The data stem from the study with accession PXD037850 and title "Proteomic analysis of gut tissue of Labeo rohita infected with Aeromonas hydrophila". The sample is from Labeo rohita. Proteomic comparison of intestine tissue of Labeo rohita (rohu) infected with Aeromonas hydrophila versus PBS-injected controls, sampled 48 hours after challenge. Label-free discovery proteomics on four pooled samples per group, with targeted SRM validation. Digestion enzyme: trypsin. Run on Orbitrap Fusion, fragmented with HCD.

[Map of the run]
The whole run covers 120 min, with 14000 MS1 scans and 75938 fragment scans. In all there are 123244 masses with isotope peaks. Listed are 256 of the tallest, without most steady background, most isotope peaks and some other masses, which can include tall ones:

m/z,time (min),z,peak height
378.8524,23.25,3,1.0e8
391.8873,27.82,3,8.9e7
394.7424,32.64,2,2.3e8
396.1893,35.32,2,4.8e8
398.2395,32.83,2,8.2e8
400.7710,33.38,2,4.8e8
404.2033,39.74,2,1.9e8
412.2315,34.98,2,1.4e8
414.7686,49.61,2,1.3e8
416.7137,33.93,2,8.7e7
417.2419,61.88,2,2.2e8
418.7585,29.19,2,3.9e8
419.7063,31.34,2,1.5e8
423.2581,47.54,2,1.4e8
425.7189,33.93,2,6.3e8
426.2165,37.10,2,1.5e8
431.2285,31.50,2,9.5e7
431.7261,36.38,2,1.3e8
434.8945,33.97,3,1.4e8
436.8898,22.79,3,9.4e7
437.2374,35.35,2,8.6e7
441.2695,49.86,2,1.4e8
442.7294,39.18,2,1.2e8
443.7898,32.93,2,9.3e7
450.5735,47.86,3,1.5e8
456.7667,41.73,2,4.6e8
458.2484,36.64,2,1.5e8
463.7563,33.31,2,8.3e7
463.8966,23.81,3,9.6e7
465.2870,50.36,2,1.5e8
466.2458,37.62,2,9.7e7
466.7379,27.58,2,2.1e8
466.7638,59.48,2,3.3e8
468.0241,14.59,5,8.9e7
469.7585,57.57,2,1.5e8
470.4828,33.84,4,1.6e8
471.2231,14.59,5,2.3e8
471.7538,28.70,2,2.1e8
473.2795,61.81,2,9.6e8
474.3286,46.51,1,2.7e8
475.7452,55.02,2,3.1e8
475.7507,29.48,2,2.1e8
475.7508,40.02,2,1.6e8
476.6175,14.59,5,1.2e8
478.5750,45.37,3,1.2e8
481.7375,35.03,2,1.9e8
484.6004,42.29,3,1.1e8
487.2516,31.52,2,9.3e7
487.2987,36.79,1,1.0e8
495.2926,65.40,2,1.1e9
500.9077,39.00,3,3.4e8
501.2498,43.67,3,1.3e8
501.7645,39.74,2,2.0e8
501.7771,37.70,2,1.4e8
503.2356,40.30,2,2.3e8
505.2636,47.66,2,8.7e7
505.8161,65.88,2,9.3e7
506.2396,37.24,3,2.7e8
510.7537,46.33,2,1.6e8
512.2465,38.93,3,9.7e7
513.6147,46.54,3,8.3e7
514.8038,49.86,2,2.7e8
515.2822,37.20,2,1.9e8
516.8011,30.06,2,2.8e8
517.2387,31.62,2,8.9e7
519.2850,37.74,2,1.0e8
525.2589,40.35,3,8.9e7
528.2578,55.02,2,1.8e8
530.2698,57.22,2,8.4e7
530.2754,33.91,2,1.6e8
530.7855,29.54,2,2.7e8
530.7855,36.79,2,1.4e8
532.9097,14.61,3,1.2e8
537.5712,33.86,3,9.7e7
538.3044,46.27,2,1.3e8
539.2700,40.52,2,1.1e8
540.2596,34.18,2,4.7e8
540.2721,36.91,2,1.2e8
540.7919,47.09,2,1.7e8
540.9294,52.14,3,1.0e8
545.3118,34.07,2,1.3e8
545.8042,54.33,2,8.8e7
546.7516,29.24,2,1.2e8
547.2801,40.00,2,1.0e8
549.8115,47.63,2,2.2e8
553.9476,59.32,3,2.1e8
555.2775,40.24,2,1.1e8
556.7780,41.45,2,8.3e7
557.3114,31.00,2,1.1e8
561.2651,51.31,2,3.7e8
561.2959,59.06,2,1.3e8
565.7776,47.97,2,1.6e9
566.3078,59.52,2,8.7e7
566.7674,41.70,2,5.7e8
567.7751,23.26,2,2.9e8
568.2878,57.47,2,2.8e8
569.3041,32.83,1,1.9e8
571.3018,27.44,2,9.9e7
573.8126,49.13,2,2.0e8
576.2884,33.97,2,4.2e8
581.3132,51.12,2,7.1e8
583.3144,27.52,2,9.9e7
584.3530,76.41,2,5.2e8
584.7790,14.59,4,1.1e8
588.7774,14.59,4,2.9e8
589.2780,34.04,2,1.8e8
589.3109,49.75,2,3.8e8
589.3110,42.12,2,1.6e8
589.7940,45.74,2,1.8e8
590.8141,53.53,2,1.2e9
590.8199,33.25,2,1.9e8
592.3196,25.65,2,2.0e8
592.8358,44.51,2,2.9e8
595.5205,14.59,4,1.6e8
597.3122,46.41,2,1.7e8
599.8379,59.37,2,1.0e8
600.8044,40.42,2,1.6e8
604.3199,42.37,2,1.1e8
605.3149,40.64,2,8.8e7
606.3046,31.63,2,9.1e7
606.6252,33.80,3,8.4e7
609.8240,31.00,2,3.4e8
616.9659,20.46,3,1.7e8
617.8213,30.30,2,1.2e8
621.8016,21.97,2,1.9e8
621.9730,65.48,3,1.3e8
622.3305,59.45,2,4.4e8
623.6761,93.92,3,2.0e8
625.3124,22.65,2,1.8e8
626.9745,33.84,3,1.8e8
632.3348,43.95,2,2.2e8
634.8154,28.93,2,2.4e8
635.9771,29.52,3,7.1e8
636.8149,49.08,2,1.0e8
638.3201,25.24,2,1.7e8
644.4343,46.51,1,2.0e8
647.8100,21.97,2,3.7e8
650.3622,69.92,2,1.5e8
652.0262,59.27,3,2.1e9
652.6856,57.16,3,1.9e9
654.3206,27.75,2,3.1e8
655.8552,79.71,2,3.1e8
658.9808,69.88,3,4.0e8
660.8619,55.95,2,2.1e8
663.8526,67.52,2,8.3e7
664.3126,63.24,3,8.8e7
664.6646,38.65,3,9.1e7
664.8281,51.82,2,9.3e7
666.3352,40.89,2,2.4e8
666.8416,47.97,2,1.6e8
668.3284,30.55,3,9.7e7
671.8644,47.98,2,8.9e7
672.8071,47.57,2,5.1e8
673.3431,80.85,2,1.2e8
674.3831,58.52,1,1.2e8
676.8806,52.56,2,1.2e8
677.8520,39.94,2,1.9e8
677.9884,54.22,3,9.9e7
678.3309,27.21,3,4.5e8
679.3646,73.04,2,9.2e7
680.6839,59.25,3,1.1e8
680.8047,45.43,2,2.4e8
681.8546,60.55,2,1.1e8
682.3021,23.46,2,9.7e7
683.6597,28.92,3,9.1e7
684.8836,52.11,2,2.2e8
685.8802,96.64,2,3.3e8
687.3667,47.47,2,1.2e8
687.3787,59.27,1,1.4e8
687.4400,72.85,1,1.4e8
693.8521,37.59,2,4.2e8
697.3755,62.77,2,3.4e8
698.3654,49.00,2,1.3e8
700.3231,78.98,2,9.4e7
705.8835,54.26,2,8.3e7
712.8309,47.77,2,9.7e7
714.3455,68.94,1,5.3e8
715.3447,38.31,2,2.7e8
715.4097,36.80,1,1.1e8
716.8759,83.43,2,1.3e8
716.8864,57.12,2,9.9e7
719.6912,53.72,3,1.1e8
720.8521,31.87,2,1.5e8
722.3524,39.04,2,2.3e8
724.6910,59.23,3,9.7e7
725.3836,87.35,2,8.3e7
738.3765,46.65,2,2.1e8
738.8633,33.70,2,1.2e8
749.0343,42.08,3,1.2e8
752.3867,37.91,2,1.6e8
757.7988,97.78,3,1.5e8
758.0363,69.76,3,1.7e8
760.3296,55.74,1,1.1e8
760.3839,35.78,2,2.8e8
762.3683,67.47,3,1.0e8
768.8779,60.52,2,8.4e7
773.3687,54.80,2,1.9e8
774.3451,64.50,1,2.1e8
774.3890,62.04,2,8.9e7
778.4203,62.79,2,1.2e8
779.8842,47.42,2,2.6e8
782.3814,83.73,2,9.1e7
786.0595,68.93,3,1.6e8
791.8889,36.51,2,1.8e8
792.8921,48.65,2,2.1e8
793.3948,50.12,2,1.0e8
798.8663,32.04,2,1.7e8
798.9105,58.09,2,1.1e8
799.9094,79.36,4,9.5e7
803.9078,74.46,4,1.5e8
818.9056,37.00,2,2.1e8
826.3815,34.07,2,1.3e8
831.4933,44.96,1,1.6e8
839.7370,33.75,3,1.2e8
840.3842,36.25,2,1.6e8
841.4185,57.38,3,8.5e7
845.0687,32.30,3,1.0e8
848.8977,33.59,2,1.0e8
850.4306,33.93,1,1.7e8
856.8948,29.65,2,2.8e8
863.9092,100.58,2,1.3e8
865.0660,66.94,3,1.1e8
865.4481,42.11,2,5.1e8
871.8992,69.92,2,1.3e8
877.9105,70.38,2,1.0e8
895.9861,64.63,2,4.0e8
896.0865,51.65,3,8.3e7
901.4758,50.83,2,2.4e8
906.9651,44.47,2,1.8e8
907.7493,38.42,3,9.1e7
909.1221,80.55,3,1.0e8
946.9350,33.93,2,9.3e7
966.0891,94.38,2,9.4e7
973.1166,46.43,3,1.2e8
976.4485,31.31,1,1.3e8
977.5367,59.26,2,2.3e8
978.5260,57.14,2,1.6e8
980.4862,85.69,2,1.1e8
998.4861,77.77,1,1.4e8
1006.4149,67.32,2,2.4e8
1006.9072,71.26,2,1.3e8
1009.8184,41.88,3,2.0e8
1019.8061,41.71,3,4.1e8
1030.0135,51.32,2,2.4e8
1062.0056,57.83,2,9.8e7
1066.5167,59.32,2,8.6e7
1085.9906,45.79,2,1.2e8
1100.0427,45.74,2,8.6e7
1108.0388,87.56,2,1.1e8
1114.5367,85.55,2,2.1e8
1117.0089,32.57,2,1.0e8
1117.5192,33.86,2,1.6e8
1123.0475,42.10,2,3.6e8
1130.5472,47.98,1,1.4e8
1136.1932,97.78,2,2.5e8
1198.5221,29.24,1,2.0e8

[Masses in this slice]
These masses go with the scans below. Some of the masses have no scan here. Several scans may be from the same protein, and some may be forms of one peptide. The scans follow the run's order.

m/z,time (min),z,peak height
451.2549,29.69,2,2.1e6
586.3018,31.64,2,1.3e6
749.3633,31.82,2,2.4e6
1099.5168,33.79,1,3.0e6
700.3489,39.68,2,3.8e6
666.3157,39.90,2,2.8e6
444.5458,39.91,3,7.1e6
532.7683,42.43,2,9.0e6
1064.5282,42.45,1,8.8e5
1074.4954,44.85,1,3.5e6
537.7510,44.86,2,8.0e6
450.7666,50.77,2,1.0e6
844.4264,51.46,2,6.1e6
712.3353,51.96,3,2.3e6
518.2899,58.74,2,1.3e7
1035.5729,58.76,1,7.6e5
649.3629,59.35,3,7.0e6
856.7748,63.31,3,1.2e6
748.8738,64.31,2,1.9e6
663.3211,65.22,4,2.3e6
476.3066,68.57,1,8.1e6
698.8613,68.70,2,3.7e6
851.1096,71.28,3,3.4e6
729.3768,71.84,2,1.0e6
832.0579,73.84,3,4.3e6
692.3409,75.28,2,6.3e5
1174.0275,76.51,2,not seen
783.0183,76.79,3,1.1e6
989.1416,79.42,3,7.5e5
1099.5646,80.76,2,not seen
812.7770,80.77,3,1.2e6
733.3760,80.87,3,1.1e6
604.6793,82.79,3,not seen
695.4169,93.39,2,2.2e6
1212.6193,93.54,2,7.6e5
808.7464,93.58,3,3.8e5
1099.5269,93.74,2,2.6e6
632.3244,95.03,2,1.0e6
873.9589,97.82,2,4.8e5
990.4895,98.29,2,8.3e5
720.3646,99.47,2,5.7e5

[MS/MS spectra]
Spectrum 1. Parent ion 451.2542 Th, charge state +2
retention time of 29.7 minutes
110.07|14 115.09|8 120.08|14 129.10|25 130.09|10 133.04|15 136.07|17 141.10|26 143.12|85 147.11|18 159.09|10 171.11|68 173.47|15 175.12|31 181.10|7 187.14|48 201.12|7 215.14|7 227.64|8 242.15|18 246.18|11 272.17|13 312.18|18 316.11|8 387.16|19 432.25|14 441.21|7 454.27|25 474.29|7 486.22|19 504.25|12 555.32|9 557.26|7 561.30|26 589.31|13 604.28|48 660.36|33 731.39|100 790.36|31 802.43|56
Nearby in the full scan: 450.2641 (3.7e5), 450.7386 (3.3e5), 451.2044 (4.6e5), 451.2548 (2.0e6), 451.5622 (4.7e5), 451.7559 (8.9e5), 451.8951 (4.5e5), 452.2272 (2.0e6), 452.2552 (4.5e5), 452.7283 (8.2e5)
ID: VAAADEVVK
Probability: 99%
Close rivals: -
Annotation:
129.10	y1-H2O
130.09	y1-NH3
143.12	a2
147.11	y1
171.11	b2
242.15	b3
246.18	y2
316.11	internal ADE
474.29	y4
557.26	b6
589.31	y5
660.36	y6
731.39	y7
802.43	y8

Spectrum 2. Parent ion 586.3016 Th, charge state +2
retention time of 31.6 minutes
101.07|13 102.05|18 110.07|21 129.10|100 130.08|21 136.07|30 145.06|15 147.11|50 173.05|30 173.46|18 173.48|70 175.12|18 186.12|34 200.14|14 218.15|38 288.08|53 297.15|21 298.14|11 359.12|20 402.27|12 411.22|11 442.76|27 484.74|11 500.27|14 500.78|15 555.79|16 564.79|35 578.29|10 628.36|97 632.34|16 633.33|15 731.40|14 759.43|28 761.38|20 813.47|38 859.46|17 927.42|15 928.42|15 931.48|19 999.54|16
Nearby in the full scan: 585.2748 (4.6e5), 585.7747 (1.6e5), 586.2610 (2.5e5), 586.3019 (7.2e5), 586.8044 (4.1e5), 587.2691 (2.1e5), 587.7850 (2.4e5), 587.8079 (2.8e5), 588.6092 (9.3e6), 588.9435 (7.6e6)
ID: [Carbamyl]-EDAGKPEALAK
Probability: 90%
Close rivals: -
Annotation:
102.05	imm E
129.10	y1-H2O
130.08	y1-NH3
145.06	a1
147.11	y1
173.05	b1
186.12	internal GK
200.14	y2-H2O
218.15	y2
288.08	b2
298.14	internal PEA
359.12	b3
402.27	y4
411.22	internal PEAL
442.76	y9 2+
500.27	y10 2+
500.78	y10 2+ isotope
628.36	y6
813.47	y8
999.54	y10

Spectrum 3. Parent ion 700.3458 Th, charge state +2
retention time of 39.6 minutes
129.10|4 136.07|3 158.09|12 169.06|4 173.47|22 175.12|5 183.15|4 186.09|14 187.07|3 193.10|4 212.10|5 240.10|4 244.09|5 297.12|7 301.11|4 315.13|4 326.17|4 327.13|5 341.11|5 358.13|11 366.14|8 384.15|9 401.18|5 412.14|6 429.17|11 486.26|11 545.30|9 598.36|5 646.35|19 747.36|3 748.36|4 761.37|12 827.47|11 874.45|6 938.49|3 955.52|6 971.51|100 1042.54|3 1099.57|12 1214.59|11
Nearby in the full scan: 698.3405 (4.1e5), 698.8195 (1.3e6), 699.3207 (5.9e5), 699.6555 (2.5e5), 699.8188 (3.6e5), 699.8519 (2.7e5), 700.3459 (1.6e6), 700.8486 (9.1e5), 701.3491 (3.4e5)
ID: NADGAPLDTPTTAR
Probability: 99%
Close rivals: -
Annotation:
158.09	a2
169.06	b2-NH3
175.12	y1
186.09	b2
187.07	internal AD
244.09	internal ADG
301.11	b3
315.13	internal ADGA
326.17	internal PLD
341.11	b4-NH3
358.13	b4
401.18	a5
412.14	b5-NH3
429.17	b5
486.26	y9 2+
545.30	y5
646.35	y6
761.37	y7
874.45	y8
971.51	y9
1042.54	y10
1099.57	y11
1214.59	y12

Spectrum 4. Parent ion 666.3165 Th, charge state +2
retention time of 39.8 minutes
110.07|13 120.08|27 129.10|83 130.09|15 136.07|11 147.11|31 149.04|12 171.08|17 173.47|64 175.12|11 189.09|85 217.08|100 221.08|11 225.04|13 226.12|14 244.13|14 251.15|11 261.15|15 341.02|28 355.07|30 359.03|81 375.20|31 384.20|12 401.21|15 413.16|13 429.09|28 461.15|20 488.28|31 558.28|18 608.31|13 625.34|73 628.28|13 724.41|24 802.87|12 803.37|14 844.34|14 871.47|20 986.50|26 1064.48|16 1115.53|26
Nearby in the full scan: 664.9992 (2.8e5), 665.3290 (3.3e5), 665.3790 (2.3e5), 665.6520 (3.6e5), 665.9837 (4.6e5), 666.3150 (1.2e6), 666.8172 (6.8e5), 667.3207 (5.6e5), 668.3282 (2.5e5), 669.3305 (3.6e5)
ID: SEEDFVHINNK
Probability: 99%
Close rivals: -
Annotation:
110.07	imm H
120.08	imm F
129.10	y1-H2O
130.09	y1-NH3
147.11	y1
189.09	a2
217.08	b2
244.13	y2-NH3
251.15	internal HI
261.15	y2
375.20	y3
384.20	internal FVH
461.15	b4
488.28	y4
558.28	y9 2+
608.31	y5-NH3
625.34	y5
724.41	y6
844.34	b7
871.47	y7
986.50	y8
1115.53	y9

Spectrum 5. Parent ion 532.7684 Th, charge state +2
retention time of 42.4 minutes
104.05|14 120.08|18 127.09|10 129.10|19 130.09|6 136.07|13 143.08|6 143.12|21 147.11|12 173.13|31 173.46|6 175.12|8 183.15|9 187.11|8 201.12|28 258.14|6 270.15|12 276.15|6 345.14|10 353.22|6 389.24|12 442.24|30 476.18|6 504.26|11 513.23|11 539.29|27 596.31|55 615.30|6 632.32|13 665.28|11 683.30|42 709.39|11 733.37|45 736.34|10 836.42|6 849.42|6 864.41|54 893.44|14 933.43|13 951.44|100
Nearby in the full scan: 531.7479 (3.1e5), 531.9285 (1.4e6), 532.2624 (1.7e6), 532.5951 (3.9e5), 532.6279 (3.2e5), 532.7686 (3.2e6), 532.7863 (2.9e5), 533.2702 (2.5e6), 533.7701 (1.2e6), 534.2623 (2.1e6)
ID: ISMTQDLEK
Probability: 99%
Close rivals: -
Annotation:
104.05	imm M
129.10	y1-H2O
130.09	y1-NH3
147.11	y1
173.13	a2
201.12	b2
258.14	y2-H2O
276.15	y2
345.14	internal TQD
389.24	y3
476.18	internal MTQD
504.26	y4
615.30	y5-NH3
632.32	y5
733.37	y6
864.41	y7
933.43	y8-H2O
951.44	y8

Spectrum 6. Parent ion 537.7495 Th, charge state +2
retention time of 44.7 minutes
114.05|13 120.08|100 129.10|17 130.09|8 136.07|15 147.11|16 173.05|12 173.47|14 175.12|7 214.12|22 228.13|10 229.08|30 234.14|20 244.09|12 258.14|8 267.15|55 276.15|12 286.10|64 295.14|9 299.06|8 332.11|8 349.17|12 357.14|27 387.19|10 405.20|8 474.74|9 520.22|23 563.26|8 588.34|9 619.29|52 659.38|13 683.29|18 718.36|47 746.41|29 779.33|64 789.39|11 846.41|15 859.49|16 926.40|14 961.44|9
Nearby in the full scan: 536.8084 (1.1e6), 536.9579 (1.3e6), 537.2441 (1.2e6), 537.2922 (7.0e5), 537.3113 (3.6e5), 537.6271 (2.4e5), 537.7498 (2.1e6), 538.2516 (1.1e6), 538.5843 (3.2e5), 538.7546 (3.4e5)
ID: [Acetyl]-ADGAVVDEEK
Probability: 99%
Close rivals: -
Annotation:
114.05	b1
129.10	y1-H2O
130.09	y1-NH3
147.11	y1
173.05	internal DG
228.13	internal GAV
229.08	b2
244.09	internal DGA
258.14	y2-H2O
276.15	y2
286.10	b3
357.14	b4
387.19	y3-H2O
405.20	y3
520.22	y4
619.29	y5
718.36	y6
789.39	y7
846.41	y8
961.44	y9
Likely also present: FFSEDVDSK [z=2] - y2 234.14, b2 295.14, y3 349.17, y5 563.26, y7 779.33, y8 926.40

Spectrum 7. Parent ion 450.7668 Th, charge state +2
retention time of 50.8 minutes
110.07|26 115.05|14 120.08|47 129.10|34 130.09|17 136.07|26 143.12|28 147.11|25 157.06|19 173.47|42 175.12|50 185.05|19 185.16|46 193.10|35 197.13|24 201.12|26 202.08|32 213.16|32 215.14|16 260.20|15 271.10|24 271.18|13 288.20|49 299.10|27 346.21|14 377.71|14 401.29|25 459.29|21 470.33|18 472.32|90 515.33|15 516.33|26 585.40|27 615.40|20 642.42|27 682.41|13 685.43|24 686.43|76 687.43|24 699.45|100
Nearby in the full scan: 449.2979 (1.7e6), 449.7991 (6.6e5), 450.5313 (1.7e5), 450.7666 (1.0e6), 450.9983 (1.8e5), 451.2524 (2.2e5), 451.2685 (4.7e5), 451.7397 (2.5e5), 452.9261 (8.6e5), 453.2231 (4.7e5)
ID: SNGGLALLR
Probability: 99%
Close rivals: -
Annotation:
175.12	y1
185.05	b2-NH3
202.08	b2
271.18	y2-NH3
288.20	y2
299.10	b4-NH3
401.29	y3
472.32	y4
585.40	y5
642.42	y6
699.45	y7

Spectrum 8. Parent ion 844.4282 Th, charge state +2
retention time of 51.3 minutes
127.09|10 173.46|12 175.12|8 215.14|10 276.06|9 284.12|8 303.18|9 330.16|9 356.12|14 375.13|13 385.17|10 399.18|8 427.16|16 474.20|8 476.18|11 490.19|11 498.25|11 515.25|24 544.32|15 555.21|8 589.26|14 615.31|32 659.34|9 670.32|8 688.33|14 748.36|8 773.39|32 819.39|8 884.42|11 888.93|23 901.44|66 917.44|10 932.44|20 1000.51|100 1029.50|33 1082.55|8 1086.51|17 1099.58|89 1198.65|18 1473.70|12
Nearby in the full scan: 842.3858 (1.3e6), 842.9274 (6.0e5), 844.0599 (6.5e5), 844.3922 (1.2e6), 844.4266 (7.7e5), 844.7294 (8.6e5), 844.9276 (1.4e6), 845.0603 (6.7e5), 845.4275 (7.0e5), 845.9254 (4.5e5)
ID: LTDC[Carbamidomethyl]VVVQNDQLQR
Probability: 99%
Close rivals: -
Annotation:
175.12	y1
215.14	b2
276.06	internal DC[Carbamidomethyl]
303.18	y2
330.16	b3
375.13	internal DC[Carbamidomethyl]V
474.20	internal DC[Carbamidomethyl]VV
476.18	internal TDC[Carbamidomethyl]V
490.19	b4
544.32	y4
589.26	b5
659.34	y5
670.32	b6-H2O
688.33	b6
773.39	y6
884.42	y7-NH3
901.44	y7
1000.51	y8
1029.50	b9
1082.55	y9-NH3
1099.58	y9
1198.65	y10
1473.70	y12

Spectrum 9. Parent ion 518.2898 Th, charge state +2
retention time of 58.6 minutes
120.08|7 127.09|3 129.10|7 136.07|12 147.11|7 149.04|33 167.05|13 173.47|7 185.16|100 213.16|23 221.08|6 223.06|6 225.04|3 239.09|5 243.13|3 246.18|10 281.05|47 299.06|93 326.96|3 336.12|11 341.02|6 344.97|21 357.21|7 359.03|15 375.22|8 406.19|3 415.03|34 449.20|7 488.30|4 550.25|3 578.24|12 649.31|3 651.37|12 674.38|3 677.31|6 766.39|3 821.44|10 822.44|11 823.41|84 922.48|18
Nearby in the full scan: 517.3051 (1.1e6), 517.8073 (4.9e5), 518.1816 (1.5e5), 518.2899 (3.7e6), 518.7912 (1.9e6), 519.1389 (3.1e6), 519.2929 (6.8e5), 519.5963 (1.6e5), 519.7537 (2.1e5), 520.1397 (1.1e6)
ID: LVGDYLEVK
Probability: 99%
Close rivals: -
Annotation:
129.10	y1-H2O
136.07	imm Y
147.11	y1
185.16	a2
213.16	b2
243.13	internal LE
246.18	y2
336.12	internal GDY
357.21	y3-H2O
375.22	y3
406.19	internal YLE
449.20	internal GDYL
488.30	y4
651.37	y5
766.39	y6
823.41	y7
922.48	y8

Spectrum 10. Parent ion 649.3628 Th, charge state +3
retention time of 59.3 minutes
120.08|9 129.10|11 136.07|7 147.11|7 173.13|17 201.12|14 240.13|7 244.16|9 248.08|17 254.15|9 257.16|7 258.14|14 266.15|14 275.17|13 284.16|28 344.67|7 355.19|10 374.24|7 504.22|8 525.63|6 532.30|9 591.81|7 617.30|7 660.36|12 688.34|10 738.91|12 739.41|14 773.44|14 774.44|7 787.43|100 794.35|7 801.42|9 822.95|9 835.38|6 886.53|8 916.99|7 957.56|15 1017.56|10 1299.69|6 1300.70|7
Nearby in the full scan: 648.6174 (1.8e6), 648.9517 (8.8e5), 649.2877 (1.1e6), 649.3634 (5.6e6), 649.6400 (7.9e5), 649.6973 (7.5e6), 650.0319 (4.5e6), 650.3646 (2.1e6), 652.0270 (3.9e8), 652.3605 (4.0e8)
ID: LSTAPPDGHIAILQSAVQK
Probability: 99%
Close rivals: -
Annotation:
129.10	y1-H2O
147.11	y1
173.13	a2
201.12	b2
257.16	y2-H2O
258.14	y2-NH3
266.15	internal APP
275.17	y2
284.16	b3-H2O
355.19	b4-H2O
374.24	y3
504.22	internal PPDGH
532.30	y5
617.30	internal PPDGHI
660.36	y6
738.91	y14 2+
739.41	y14 2+ isotope
773.44	y7
787.43	y15 2+
822.95	y16 2+
886.53	y8
916.99	y18 2+
957.56	y9

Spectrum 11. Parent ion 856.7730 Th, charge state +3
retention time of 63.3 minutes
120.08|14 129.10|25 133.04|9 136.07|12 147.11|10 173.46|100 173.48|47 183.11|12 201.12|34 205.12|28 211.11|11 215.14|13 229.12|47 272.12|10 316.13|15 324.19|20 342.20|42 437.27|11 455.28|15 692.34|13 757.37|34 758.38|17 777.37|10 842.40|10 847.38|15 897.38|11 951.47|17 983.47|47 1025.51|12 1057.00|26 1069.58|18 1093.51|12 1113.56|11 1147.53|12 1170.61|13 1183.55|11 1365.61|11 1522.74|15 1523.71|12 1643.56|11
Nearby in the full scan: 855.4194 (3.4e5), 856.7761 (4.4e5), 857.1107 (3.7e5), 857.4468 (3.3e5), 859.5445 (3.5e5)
ID: EVLLFPAM[Oxidation]KPEENKPAPPAEGTSV selected as M+1
Probability: 45%
Close rivals: EVLLFP[Oxidation]AMKPEENKPAPPAEGTSV selected as M+1 - 35%
The fragments leave the site open.
Annotation (top candidate):
120.08	imm F
201.12	a2
205.12	y2
211.11	b2-H2O
229.12	b2
316.13	internal PAM[Oxidation]
324.19	b3-H2O
342.20	b3
437.27	b4-H2O
455.28	b4
692.34	b12-NH3 2+
757.37	y8
951.47	y19-CH4SO 2+
983.47	y19 2+
1057.00	y20 2+
1113.56	y21 2+
1522.74	y15

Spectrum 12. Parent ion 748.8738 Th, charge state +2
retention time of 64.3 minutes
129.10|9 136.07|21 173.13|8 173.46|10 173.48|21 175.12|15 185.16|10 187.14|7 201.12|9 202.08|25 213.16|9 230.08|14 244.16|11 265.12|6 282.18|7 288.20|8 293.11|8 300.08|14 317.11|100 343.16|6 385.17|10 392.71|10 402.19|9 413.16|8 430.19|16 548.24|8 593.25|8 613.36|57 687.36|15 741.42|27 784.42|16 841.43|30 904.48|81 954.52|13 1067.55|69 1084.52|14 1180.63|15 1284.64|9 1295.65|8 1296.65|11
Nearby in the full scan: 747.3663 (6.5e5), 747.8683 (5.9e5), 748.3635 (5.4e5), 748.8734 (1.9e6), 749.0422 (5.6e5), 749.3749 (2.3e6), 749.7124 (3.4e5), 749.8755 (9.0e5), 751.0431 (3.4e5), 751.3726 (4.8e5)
ID: SNDLYYQPEVLR
Probability: 99%
Close rivals: -
Annotation:
136.07	imm Y
175.12	y1
185.16	internal VL-CO
202.08	b2
213.16	internal VL
230.08	internal ND
288.20	y2
300.08	b3-NH3
317.11	b3
343.16	internal NDL
402.19	a4
413.16	b4-NH3
430.19	b4
593.25	b5
613.36	y5
741.42	y6
904.48	y7
1067.55	y8
1180.63	y9
1295.65	y10
1296.65	y10 isotope

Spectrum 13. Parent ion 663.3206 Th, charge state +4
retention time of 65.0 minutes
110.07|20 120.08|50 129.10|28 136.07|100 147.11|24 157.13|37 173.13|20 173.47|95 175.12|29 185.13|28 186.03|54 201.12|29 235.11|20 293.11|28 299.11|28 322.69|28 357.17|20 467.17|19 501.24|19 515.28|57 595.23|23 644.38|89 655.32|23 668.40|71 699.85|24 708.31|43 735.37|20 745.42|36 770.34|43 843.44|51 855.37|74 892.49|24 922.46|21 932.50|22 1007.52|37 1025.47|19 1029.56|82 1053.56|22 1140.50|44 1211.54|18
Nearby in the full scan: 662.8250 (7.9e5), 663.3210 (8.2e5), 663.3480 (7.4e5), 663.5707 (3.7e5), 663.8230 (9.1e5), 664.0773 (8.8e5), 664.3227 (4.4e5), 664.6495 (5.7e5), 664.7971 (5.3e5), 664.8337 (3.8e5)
ID: VTYHPDGPEGQAYEVDFTPPFKR
Probability: 99%
Close rivals: -
Annotation:
110.07	imm H
120.08	imm F
136.07	imm Y
173.13	a2
175.12	y1
201.12	b2
235.11	internal AY
293.11	internal YE
322.69	y5 2+
501.24	b4
644.38	y5
699.85	y11 2+
708.31	b13 2+
735.37	y12 2+
745.42	y6
770.34	b7
892.49	y7
1007.52	y8

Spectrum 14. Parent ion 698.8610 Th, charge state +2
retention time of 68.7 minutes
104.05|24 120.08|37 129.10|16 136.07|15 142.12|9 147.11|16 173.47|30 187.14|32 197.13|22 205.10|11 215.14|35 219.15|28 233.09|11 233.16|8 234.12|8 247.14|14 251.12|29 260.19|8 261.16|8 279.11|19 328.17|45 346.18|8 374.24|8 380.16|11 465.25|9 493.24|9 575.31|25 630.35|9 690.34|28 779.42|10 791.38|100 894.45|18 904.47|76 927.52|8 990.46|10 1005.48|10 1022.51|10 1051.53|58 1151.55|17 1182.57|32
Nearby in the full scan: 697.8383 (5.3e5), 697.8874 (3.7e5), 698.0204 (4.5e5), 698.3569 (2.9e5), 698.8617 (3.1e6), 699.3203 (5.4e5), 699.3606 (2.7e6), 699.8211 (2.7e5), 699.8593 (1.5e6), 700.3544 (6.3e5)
ID: LTMFLTDSNNIK
Probability: 99%
Close rivals: -
Annotation:
104.05	imm M
120.08	imm F
129.10	y1-H2O
147.11	y1
187.14	a2
197.13	b2-H2O
205.10	internal TM-CO
215.14	b2
233.09	internal TM
233.16	internal FL-CO
251.12	internal MF-CO
260.19	y2
261.16	internal FL
279.11	internal MF
328.17	b3-H2O
346.18	b3
374.24	y3
380.16	internal TMF
465.25	a4
493.24	b4
575.31	y5
690.34	y6
791.38	y7
904.47	y8
1051.53	y9
1182.57	y10

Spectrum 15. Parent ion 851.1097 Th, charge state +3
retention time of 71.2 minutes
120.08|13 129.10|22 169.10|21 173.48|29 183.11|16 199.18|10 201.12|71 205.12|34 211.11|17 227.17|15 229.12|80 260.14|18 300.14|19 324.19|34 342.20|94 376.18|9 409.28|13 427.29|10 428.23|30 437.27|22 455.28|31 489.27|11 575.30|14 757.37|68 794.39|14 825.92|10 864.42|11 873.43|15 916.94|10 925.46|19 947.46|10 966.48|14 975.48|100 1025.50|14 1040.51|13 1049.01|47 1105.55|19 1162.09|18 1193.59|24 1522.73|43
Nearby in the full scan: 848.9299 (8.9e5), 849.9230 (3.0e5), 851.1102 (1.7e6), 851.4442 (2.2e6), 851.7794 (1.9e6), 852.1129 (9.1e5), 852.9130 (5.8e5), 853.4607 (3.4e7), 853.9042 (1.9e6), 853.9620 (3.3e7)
ID: EVLLFPAMKPEENKPAPPAEGTSV
Probability: 90%
Close rivals: -
Annotation:
120.08	imm F
169.10	internal PA
199.18	internal LL-CO
201.12	a2
205.12	y2
211.11	b2-H2O
227.17	internal LL
229.12	b2
260.14	internal MK
300.14	internal PAM
324.19	b3-H2O
342.20	b3
427.29	a4
428.23	internal PAMK
437.27	b4-H2O
455.28	b4
575.30	y12-H2O 2+
757.37	y8
825.92	y16 2+
925.46	y10
966.48	y19-H2O 2+
975.48	y19 2+
1040.51	y20-NH3 2+
1049.01	y20 2+
1105.55	y21 2+
1162.09	y22 2+
1522.73	y15

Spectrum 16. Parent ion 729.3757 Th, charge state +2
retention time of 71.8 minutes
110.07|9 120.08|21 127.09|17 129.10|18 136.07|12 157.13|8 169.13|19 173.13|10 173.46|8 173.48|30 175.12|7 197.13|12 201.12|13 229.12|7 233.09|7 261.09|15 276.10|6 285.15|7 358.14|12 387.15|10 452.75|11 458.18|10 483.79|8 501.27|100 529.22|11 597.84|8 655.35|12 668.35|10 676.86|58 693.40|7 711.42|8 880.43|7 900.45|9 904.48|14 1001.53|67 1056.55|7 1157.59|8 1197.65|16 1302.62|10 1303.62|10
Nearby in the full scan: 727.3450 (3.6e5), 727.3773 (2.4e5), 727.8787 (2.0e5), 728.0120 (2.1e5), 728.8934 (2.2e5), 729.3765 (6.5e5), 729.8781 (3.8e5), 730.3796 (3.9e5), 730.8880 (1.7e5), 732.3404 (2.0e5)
ID: MEPVPPEFIGSVR
Probability: 90%
Close rivals: -
Annotation:
120.08	imm F
169.13	internal PV-CO
175.12	y1
197.13	internal PV
233.09	a2
261.09	b2
358.14	b3
452.75	y8 2+
501.27	y9 2+
904.48	y8
1001.53	y9
1197.65	y11

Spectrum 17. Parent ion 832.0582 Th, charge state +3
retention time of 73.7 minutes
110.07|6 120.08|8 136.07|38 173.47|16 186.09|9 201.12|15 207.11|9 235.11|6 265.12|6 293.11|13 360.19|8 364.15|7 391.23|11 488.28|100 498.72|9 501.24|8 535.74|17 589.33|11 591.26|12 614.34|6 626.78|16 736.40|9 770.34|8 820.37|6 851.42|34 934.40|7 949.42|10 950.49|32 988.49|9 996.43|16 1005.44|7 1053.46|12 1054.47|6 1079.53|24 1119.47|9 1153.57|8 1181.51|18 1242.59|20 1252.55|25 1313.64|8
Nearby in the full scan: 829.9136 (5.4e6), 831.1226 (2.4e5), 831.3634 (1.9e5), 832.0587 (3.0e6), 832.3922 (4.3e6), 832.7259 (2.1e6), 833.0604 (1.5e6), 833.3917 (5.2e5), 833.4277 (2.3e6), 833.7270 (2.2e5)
Compared with scan 13, this peptide measures about 156.10 Da lighter. Shared peaks include that scan's b2, b4 and b7. Shifted by that mass: that scan's y5 to 488.28 (y4 here), y6 to 589.33 (y5 here), y7 to 736.40 (y6 here), y8 to 851.42 (y7 here).
ID: VTYHPDGPEGQAYEVDFTPPFK
Probability: 99%
Close rivals: -
Annotation:
110.07	imm H
120.08	imm F
136.07	imm Y
186.09	internal GQ
201.12	b2
207.11	internal AY-CO
235.11	internal AY
265.12	internal TY
293.11	internal YE
360.19	y6-NH3 2+
364.15	internal AYE
391.23	y3
488.28	y4
498.72	b9 2+
501.24	b4
589.33	y5
591.26	b11 2+
626.78	b12 2+
736.40	y6
770.34	b7
851.42	y7
950.49	y8
996.43	b9
1053.46	b10
1079.53	y9
1181.51	b11
1242.59	y10
1252.55	b12
1313.64	y11

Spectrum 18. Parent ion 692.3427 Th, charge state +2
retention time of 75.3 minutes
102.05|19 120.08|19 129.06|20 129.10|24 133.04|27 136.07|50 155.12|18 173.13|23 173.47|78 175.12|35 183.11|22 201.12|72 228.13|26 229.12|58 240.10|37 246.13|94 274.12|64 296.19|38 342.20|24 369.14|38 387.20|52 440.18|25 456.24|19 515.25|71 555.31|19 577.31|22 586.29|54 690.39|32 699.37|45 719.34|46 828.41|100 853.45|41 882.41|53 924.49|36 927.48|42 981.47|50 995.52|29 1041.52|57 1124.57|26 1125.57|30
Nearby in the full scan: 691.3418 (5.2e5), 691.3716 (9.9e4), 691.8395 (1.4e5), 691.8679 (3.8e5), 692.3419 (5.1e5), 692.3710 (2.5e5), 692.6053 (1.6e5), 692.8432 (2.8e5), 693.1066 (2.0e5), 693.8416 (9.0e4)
ID: EQEAAYLASMLR selected as M+2
Probability: 90%
Close rivals: -
Annotation:
102.05	a1
136.07	imm Y
175.12	y1
240.10	b2-H2O
369.14	b3-H2O
440.18	b4-H2O
577.31	y5
690.39	y6
853.45	y7
924.49	y8
995.52	y9
1124.57	y10
1125.57	y10 isotope

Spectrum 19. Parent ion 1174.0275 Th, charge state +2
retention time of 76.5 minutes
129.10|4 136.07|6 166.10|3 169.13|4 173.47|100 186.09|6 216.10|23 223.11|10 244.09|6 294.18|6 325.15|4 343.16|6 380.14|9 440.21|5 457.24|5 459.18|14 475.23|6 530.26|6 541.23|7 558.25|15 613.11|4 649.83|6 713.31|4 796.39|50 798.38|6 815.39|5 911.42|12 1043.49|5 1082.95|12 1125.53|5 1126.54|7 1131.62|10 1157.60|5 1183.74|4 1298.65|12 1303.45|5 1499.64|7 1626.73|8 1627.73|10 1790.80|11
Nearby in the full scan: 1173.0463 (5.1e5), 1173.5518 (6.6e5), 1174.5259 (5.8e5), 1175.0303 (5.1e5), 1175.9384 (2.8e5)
ID: SQENVYGADEETLDPNQYFK
Probability: 90%
Close rivals: -
Annotation:
129.10	y1-H2O
136.07	imm Y
216.10	b2
244.09	internal GAD
294.18	y2
325.15	internal ENV-H2O
343.16	internal ENV
440.21	internal LDPN
457.24	y3
459.18	b4
530.26	a5
541.23	b5-NH3
558.25	b5
796.39	y6
911.42	y7
1626.73	y14
1627.73	y14 isotope

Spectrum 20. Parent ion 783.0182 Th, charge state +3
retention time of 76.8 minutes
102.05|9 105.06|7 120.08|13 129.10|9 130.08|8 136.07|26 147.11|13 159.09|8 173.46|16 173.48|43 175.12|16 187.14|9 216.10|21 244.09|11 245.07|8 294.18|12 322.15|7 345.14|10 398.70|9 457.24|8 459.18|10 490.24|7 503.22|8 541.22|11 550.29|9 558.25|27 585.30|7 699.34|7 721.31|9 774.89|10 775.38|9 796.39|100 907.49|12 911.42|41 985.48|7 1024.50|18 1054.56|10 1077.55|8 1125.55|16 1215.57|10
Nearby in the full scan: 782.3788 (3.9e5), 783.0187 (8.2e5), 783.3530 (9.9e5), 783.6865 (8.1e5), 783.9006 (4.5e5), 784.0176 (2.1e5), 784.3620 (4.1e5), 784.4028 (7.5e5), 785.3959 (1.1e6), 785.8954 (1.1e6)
Same neutral mass as scan 19, at another charge and at about the same time. The peaks in common include that scan's b2, b4, b5, y2, y3, y6 and y7.
ID: SQENVYGADEETLDPNQYFK
Probability: 99%
Close rivals: -
Annotation:
102.05	imm E
120.08	imm F
129.10	y1-H2O
130.08	y1-NH3
136.07	imm Y
147.11	y1
216.10	b2
244.09	internal EN
245.07	internal DE
294.18	y2
345.14	b3
398.70	y6 2+
457.24	y3
459.18	b4
503.22	internal PNQY
541.22	b5-NH3
558.25	b5
585.30	y4
699.34	y5
721.31	b6
796.39	y6
911.42	y7
1024.50	y8
1125.55	y9

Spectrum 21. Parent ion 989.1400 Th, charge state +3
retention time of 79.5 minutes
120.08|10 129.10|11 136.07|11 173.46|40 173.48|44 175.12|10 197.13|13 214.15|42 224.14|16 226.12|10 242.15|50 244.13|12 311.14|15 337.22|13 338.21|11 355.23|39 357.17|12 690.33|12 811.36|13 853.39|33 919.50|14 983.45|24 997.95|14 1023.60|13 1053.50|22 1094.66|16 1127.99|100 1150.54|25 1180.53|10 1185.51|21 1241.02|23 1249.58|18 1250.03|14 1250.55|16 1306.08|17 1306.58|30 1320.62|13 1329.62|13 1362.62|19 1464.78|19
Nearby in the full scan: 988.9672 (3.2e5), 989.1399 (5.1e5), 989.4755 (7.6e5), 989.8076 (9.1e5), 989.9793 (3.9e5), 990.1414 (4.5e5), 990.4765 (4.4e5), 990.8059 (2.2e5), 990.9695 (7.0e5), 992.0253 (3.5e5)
ID: QLIIQDPYYGSDKDFETVYQQC[Carbamidomethyl]VR
Probability: 90%
Close rivals: -
Annotation:
120.08	imm F
136.07	imm Y
175.12	y1
214.15	a2
224.14	b2-H2O
242.15	b2
244.13	internal DK
337.22	b3-H2O
338.21	b3-NH3
355.23	b3
690.33	y5
853.39	y6
983.45	precursor-NH3 3+
997.95	y16 2+
1053.50	y8
1127.99	y18 2+
1185.51	y19 2+
1241.02	y20-NH3 2+
1306.08	y21 2+
1306.58	y21 2+ isotope
1329.62	y10
1362.62	y22 2+

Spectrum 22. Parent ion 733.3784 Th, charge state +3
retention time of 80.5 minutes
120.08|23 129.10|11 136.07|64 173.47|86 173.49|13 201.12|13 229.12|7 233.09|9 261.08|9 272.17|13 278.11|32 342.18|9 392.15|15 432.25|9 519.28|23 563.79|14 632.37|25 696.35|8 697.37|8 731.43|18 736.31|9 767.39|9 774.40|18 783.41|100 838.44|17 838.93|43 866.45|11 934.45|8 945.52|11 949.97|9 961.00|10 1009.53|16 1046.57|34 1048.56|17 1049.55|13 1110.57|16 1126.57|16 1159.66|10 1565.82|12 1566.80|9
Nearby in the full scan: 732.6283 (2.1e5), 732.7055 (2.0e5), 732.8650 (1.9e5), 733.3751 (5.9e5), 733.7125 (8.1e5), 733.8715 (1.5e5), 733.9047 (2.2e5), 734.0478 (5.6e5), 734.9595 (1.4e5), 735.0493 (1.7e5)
ID: YNNLQPGDHLTDVVLSLSGR
Probability: 90%
Close rivals: -
Annotation:
136.07	imm Y
201.12	internal LS
261.08	b2-NH3
278.11	b2
342.18	internal NNL
392.15	b3
432.25	y4
519.28	y5
632.37	y6
697.37	y13-H2O 2+
731.43	y7
774.40	y15-H2O 2+
783.41	y15 2+
838.44	y16-H2O 2+
838.93	y16-NH3 2+
961.00	y18 2+
1046.57	y10
1159.66	y11
1565.82	y15

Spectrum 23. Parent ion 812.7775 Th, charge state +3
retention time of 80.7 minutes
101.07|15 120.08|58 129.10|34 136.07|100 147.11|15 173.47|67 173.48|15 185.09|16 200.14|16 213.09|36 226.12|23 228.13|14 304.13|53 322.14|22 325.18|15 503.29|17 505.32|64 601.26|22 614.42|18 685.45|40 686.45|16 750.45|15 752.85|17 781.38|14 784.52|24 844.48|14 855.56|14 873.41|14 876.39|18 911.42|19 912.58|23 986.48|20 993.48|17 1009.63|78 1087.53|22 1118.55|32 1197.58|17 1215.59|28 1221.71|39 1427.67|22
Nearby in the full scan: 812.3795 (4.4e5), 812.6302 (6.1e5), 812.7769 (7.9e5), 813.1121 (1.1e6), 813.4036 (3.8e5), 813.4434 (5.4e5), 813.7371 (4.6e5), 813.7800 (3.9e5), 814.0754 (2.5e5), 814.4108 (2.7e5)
ID: ASYIATEHLTQPDPGAVAVAAILK
Probability: 99%
Close rivals: -
Annotation:
101.07	imm Q
129.10	y1-H2O
136.07	imm Y
147.11	y1
185.09	internal PD-CO
213.09	internal PD
226.12	internal QP
228.13	internal GAV
304.13	b3-H2O
322.14	b3
325.18	internal PGAV
505.32	y11 2+
614.42	y6
685.45	y7
784.52	y8
855.56	y9
873.41	b8
912.58	y10
986.48	b9
1009.63	y11
1087.53	b10
1197.58	b11-H2O
1215.59	b11
1221.71	y13
1427.67	b13

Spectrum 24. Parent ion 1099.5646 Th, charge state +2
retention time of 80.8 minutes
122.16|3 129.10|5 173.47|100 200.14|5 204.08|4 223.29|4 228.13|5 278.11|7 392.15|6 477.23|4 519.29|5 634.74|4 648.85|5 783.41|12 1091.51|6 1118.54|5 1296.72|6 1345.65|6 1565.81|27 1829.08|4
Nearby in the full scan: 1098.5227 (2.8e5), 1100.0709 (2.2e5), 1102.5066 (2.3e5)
Same neutral mass as scan 22, in a different charge state and at about the same time. Recurring here: that scan's b2, b3, y5, y15 and y15 2+.
ID: YNNLQPGDHLTDVVLSLSGR
Probability: 90%
Close rivals: -
Annotation:
278.11	b2
392.15	b3
519.29	y5
648.85	y12 2+
783.41	y15 2+
1296.72	y12
1565.81	y15

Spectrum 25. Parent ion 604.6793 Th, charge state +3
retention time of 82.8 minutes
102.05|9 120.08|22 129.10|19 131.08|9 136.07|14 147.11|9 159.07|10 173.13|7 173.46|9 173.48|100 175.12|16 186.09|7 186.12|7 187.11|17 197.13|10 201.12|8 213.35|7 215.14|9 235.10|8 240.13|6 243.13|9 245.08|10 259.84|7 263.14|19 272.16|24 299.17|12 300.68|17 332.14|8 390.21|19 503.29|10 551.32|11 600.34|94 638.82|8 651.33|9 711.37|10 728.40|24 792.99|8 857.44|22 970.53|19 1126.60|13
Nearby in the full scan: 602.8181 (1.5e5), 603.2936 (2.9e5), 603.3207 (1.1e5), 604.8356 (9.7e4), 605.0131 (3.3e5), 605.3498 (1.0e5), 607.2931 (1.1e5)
ID: SAILTTVGVLEQPLGSAR
Probability: 99%
Close rivals: -
Annotation:
102.05	imm E
131.08	a2
159.07	b2
173.13	internal TV-CO
175.12	y1
197.13	internal LT-H2O
201.12	internal TV
215.14	internal LT
243.13	internal LE
272.16	b3
300.68	y6 2+
390.21	y4
503.29	y5
600.34	y6
711.37	y7-NH3
728.40	y7
857.44	y8
970.53	y9

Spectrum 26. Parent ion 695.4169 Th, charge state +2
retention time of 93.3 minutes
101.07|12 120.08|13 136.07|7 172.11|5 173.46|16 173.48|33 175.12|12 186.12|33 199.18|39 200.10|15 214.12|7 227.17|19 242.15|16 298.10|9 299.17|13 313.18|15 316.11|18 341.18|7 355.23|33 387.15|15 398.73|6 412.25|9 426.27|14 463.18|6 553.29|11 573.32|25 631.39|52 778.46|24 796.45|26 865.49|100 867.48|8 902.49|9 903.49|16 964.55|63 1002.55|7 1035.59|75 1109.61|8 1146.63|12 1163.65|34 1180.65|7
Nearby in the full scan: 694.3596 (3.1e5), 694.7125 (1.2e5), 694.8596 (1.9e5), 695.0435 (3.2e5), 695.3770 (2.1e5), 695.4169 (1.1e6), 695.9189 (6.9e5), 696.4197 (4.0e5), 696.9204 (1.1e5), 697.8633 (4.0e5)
ID: ILQAVSFPFLVR
Probability: 99%
Close rivals: -
Annotation:
101.07	imm Q
120.08	imm F
172.11	internal QA-CO
175.12	y1
199.18	a2
200.10	internal QA
227.17	b2
242.15	internal LQ
299.17	internal QAV
313.18	internal LQA
355.23	b3
412.25	internal LQAV
426.27	b4
573.32	y10-H2O 2+
631.39	y5
778.46	y6
865.49	y7
964.55	y8
1035.59	y9
1146.63	y10-NH3
1163.65	y10

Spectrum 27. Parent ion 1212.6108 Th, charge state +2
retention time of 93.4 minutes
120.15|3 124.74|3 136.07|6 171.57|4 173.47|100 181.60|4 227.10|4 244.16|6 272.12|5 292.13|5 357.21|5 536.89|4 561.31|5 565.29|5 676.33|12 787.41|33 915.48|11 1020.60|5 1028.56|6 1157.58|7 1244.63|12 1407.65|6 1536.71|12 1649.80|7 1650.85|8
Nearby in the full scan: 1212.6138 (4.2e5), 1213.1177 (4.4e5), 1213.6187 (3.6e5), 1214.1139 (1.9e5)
ID: VDGLYQVIEYSEIQPETAELK
Probability: 90%
Close rivals: -
Annotation:
136.07	imm Y
272.12	b3
676.33	b6
787.41	y7
915.48	y8
1028.56	y9
1157.58	y10
1244.63	y11
1536.71	y13
1649.80	y14

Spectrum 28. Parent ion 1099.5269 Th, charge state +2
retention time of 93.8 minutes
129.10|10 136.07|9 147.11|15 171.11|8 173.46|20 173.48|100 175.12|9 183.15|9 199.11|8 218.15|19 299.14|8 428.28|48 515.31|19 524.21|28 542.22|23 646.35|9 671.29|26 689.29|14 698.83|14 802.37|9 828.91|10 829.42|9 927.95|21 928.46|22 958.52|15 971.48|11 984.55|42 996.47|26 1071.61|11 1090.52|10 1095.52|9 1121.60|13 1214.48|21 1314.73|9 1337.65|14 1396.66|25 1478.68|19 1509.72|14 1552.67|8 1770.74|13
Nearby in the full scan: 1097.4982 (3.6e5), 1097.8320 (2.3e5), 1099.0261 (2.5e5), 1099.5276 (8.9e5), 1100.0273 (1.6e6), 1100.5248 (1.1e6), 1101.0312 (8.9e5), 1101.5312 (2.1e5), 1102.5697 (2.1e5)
ID: C[Pyro-carbamidomethyl]ISPTFIC[Carbamidomethyl]DHPQIMSPLAK
Probability: 75%
Close rivals: -
Annotation:
129.10	y1-H2O
147.11	y1
171.11	internal PT-CO
199.11	internal PT
218.15	y2
428.28	y4
515.31	y5
524.21	b5-H2O
542.22	b5
646.35	y6
671.29	b6-H2O
689.29	b6
698.83	y12 2+
802.37	b7
828.91	y14 2+
927.95	y16 2+
971.48	y17 2+
984.55	y9
1090.52	precursor-H2O 2+
1121.60	y10
1214.48	b10
1396.66	y12
1552.67	b13
1770.74	b15

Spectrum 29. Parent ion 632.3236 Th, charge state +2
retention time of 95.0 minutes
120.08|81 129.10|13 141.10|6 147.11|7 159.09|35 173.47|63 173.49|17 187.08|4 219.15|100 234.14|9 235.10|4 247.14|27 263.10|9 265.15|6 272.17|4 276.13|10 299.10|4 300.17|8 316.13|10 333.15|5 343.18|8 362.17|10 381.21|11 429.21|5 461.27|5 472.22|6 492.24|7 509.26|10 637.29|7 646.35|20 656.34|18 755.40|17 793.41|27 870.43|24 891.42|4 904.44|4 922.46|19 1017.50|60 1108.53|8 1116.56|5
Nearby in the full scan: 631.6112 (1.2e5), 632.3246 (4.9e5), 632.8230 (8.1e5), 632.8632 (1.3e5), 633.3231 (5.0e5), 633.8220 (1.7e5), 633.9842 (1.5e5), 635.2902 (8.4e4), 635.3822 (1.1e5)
ID: FVFDVFQFSK
Probability: 99%
Close rivals: -
Annotation:
120.08	imm F
129.10	y1-H2O
147.11	y1
219.15	a2
234.14	y2
235.10	internal FS
247.14	b2
263.10	internal FD
276.13	internal FQ
362.17	internal VFD
381.21	y3
492.24	y4-NH3
509.26	y4
656.34	y5
755.40	y6
870.43	y7
1017.50	y8
1116.56	y9

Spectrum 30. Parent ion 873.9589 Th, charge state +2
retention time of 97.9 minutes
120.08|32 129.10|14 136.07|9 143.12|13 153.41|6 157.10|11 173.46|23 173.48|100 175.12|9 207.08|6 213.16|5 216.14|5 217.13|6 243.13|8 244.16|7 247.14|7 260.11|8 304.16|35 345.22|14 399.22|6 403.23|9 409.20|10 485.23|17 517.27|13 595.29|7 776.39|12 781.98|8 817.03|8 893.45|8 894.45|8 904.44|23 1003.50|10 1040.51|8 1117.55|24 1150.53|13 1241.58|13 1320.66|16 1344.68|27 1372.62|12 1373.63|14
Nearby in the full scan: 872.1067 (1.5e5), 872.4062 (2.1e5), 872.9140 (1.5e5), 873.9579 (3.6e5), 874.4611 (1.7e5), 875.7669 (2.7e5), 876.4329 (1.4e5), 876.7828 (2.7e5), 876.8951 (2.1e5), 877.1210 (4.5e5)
ID: [Carbamyl]-LFVGGLNVQTTNDGLR
Probability: 90%
Close rivals: -
Annotation:
120.08	imm F
129.10	a1
157.10	b1
175.12	y1
247.14	internal FV
304.16	b2
345.22	y3
403.23	b3
517.27	b5
776.39	y7
904.44	y8
1003.50	y9
1117.55	y10
1344.68	y13

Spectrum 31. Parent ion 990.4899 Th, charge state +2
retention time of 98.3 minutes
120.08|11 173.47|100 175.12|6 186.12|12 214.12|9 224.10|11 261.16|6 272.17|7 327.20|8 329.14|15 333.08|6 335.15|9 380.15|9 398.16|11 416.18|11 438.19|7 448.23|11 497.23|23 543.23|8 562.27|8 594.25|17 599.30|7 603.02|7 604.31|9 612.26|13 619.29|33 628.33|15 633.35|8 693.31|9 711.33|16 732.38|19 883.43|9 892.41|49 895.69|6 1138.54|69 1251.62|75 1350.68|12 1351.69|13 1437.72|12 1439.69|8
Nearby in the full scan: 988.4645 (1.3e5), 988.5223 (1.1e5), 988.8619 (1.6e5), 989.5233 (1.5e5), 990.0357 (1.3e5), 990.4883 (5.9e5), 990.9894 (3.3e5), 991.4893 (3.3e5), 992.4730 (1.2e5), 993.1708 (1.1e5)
ID: [Acetyl]-ATPSGSSVLFVC[Carbamidomethyl]LGNIC[Carbamidomethyl]R
Probability: 99%
Close rivals: -
Annotation:
120.08	imm F
175.12	y1
329.14	internal PSGS
335.15	y2
416.18	internal PSGSS
438.19	b5-H2O
448.23	y3
562.27	y4
612.26	b7-H2O
619.29	y5
711.33	b8-H2O
732.38	y6
883.43	y16 2+
892.41	y7
1138.54	y9
1251.62	y10
1350.68	y11
1351.69	y11 isotope
1437.72	y12

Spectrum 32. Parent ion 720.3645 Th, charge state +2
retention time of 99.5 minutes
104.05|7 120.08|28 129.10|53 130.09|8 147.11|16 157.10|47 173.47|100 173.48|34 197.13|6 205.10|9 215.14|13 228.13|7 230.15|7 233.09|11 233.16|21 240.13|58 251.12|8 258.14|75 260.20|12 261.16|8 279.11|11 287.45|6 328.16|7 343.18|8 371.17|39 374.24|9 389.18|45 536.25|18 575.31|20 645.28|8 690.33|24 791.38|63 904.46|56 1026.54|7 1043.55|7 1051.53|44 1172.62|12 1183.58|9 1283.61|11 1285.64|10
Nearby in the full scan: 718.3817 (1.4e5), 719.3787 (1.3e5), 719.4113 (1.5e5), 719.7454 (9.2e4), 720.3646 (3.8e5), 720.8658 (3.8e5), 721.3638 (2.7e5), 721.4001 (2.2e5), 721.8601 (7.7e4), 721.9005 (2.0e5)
Relative to scan 14, the neutral mass is about 43.01 Da heavier. Shared peaks include scan 14's y1, y2, y3, y5, y6, y7, y8 and y9. Moved by the same mass: that scan's b2 to 258.14, b3 to 389.18, b4 to 536.25.
ID: [Carbamyl]-LTMFLTDSNNIK
Probability: 90%
Close rivals: -
Annotation:
104.05	imm M
120.08	imm F
129.10	a1
130.09	y1-NH3
147.11	y1
157.10	b1
197.13	internal LT-H2O
205.10	internal TM-CO
215.14	internal LT
228.13	internal NI
230.15	a2
233.09	internal TM
233.16	internal FL-CO
240.13	b2-H2O
251.12	internal MF-CO
258.14	b2
260.20	y2
261.16	internal FL
279.11	internal MF
371.17	b3-H2O
374.24	y3
389.18	b3
536.25	b4
575.31	y5
690.33	y6
791.38	y7
904.46	y8
1051.53	y9
1283.61	y11

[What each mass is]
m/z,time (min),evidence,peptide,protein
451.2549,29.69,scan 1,VAAADEVVK,Triokinase/FMN cyclase (A0ABQ8MJC7)
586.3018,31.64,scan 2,[Carbamyl]-EDAGKPEALAK,Heterogeneous nuclear ribonucleo A0-like protein (A0A498N148)
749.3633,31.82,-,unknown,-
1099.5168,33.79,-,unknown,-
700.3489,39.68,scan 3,NADGAPLDTPTTAR,UDP-N-acetylhexosamine pyrophosphorylase 1 (A0A498LPN6)
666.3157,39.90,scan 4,SEEDFVHINNK,Lysine--tRNA ligase (A0ABQ8MH29)
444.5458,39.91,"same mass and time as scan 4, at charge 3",SEEDFVHINNK,Lysine--tRNA ligase (A0ABQ8MH29)
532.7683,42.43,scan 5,ISMTQDLEK,Lysine--tRNA ligase (A0ABQ8MH29)
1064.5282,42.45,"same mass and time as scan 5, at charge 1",ISMTQDLEK,Lysine--tRNA ligase (A0ABQ8MH29)
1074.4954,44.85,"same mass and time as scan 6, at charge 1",[Acetyl]-ADGAVVDEEK,Lysine--tRNA ligase (A0ABQ8MH29)
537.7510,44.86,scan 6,[Acetyl]-ADGAVVDEEK,Lysine--tRNA ligase (A0ABQ8MH29)
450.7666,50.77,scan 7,SNGGLALLR,Triokinase/FMN cyclase (A0ABQ8MJC7)
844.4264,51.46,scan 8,LTDC[Carbamidomethyl]VVVQNDQLQR,Heterogeneous nuclear ribonucleo A0-like protein (A0A498N148)
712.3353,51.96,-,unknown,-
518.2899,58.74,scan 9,LVGDYLEVK,Lysine--tRNA ligase (A0ABQ8MH29)
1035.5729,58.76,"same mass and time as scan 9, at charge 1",LVGDYLEVK,Lysine--tRNA ligase (A0ABQ8MH29)
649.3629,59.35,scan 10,LSTAPPDGHIAILQSAVQK,Triokinase/FMN cyclase (A0ABQ8MJC7)
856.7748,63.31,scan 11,EVLLFPAM[Oxidation]KPEENKPAPPAEGTSV selected as M+1 (only a guess),"Lysine--tRNA ligase (A0ABQ8MH29), if the peptide is right"
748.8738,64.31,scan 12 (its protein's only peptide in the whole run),SNDLYYQPEVLR,Pro convertase subtilisin kexin type 1 like (A0A498LPE7) (rests on one peptide)
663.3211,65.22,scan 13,VTYHPDGPEGQAYEVDFTPPFKR,Lysine--tRNA ligase (A0ABQ8MH29)
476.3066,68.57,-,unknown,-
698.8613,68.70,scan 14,LTMFLTDSNNIK,Lysine--tRNA ligase (A0ABQ8MH29)
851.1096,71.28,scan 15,EVLLFPAMKPEENKPAPPAEGTSV,Lysine--tRNA ligase (A0ABQ8MH29)
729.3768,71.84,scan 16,MEPVPPEFIGSVR,UDP-N-acetylhexosamine pyrophosphorylase 1 (A0A498LPN6)
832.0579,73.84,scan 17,VTYHPDGPEGQAYEVDFTPPFK,Lysine--tRNA ligase (A0ABQ8MH29)
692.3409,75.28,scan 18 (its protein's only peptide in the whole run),EQEAAYLASMLR selected as M+2,Pro convertase subtilisin kexin type 1 like (A0A498LPE7) (rests on one peptide)
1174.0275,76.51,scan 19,SQENVYGADEETLDPNQYFK,Lysine--tRNA ligase (A0ABQ8MH29)
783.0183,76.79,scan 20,SQENVYGADEETLDPNQYFK,Lysine--tRNA ligase (A0ABQ8MH29)
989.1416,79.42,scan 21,QLIIQDPYYGSDKDFETVYQQC[Carbamidomethyl]VR,Low molecular weight phosphotyrosine protein phosphatase (A0A498LQP8)
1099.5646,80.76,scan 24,YNNLQPGDHLTDVVLSLSGR,Lysine--tRNA ligase (A0ABQ8MH29)
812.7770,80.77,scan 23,ASYIATEHLTQPDPGAVAVAAILK,Triokinase/FMN cyclase (A0ABQ8MJC7)
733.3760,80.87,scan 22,YNNLQPGDHLTDVVLSLSGR,Lysine--tRNA ligase (A0ABQ8MH29)
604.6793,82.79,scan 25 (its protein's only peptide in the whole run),SAILTTVGVLEQPLGSAR,Serine/threonine-protein phosphatase 6 regulatory subunit 2 (A0ABQ8MRA7) (rests on one peptide)
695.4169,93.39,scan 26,ILQAVSFPFLVR,cAMP-dependent protein kinase catalytic subunit alpha (A0A498L6C4)
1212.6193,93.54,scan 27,VDGLYQVIEYSEIQPETAELK,UDP-N-acetylhexosamine pyrophosphorylase 1 (A0A498LPN6)
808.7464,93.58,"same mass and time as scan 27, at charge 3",VDGLYQVIEYSEIQPETAELK,UDP-N-acetylhexosamine pyrophosphorylase 1 (A0A498LPN6)
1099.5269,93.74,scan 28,C[Pyro-carbamidomethyl]ISPTFIC[Carbamidomethyl]DHPQIMSPLAK (uncertain),"Lysine--tRNA ligase (A0ABQ8MH29), if the peptide is right"
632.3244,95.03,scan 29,FVFDVFQFSK,UDP-N-acetylhexosamine pyrophosphorylase 1 (A0A498LPN6)
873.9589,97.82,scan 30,[Carbamyl]-LFVGGLNVQTTNDGLR,Heterogeneous nuclear ribonucleo A0-like protein (A0A498N148)
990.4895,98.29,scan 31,[Acetyl]-ATPSGSSVLFVC[Carbamidomethyl]LGNIC[Carbamidomethyl]R,Low molecular weight phosphotyrosine protein phosphatase (A0A498LQP8)
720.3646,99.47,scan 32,[Carbamyl]-LTMFLTDSNNIK,Lysine--tRNA ligase (A0ABQ8MH29)

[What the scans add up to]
- Scans 1, 7, 10 and 23: 4 peptides of Triokinase/FMN cyclase (H4Q32_001823, A0ABQ8MJC7). These scans cover residues 60-68, 259-267, 492-510 and 528-551 of its 559 residues.
- Scans 2, 8 and 30: 3 peptides of Heterogeneous nuclear ribonucleo A0-like protein (ROHU_005512, A0A498N148). These scans cover residues 7-22, 31-44 and 84-94 of its 311 residues.
- Scans 3, 16, 27 and 29: 4 peptides of UDP-N-acetylhexosamine pyrophosphorylase 1 (ROHU_030728, A0A498LPN6). These scans cover residues 71-83, 298-318, 384-393 and 411-424 of its 506 residues.
- Scans 4, 5, 6, 9, 13, 14, 15, 17, 19, 20, 22, 24 and 32: 10 peptides of Lysine--tRNA ligase (H4Q32_000966, A0ABQ8MH29). These scans cover residues 2-11, 82-101, 135-154, 188-198, 394-425, 470-478 and 577-612 of its 612 residues. Scans 11 and 28 may belong here too.
- Scans 12 and 18: 2 peptides of Pro convertase subtilisin kexin type 1 like (ROHU_030876, A0A498LPE7). These scans cover residues 530-541 and 560-571 of its 794 residues.
- Scans 21 and 31: 2 peptides of Low molecular weight phosphotyrosine protein phosphatase (ROHU_031155, A0A498LQP8). These scans cover residues 2-19 and 163-186 of its 196 residues.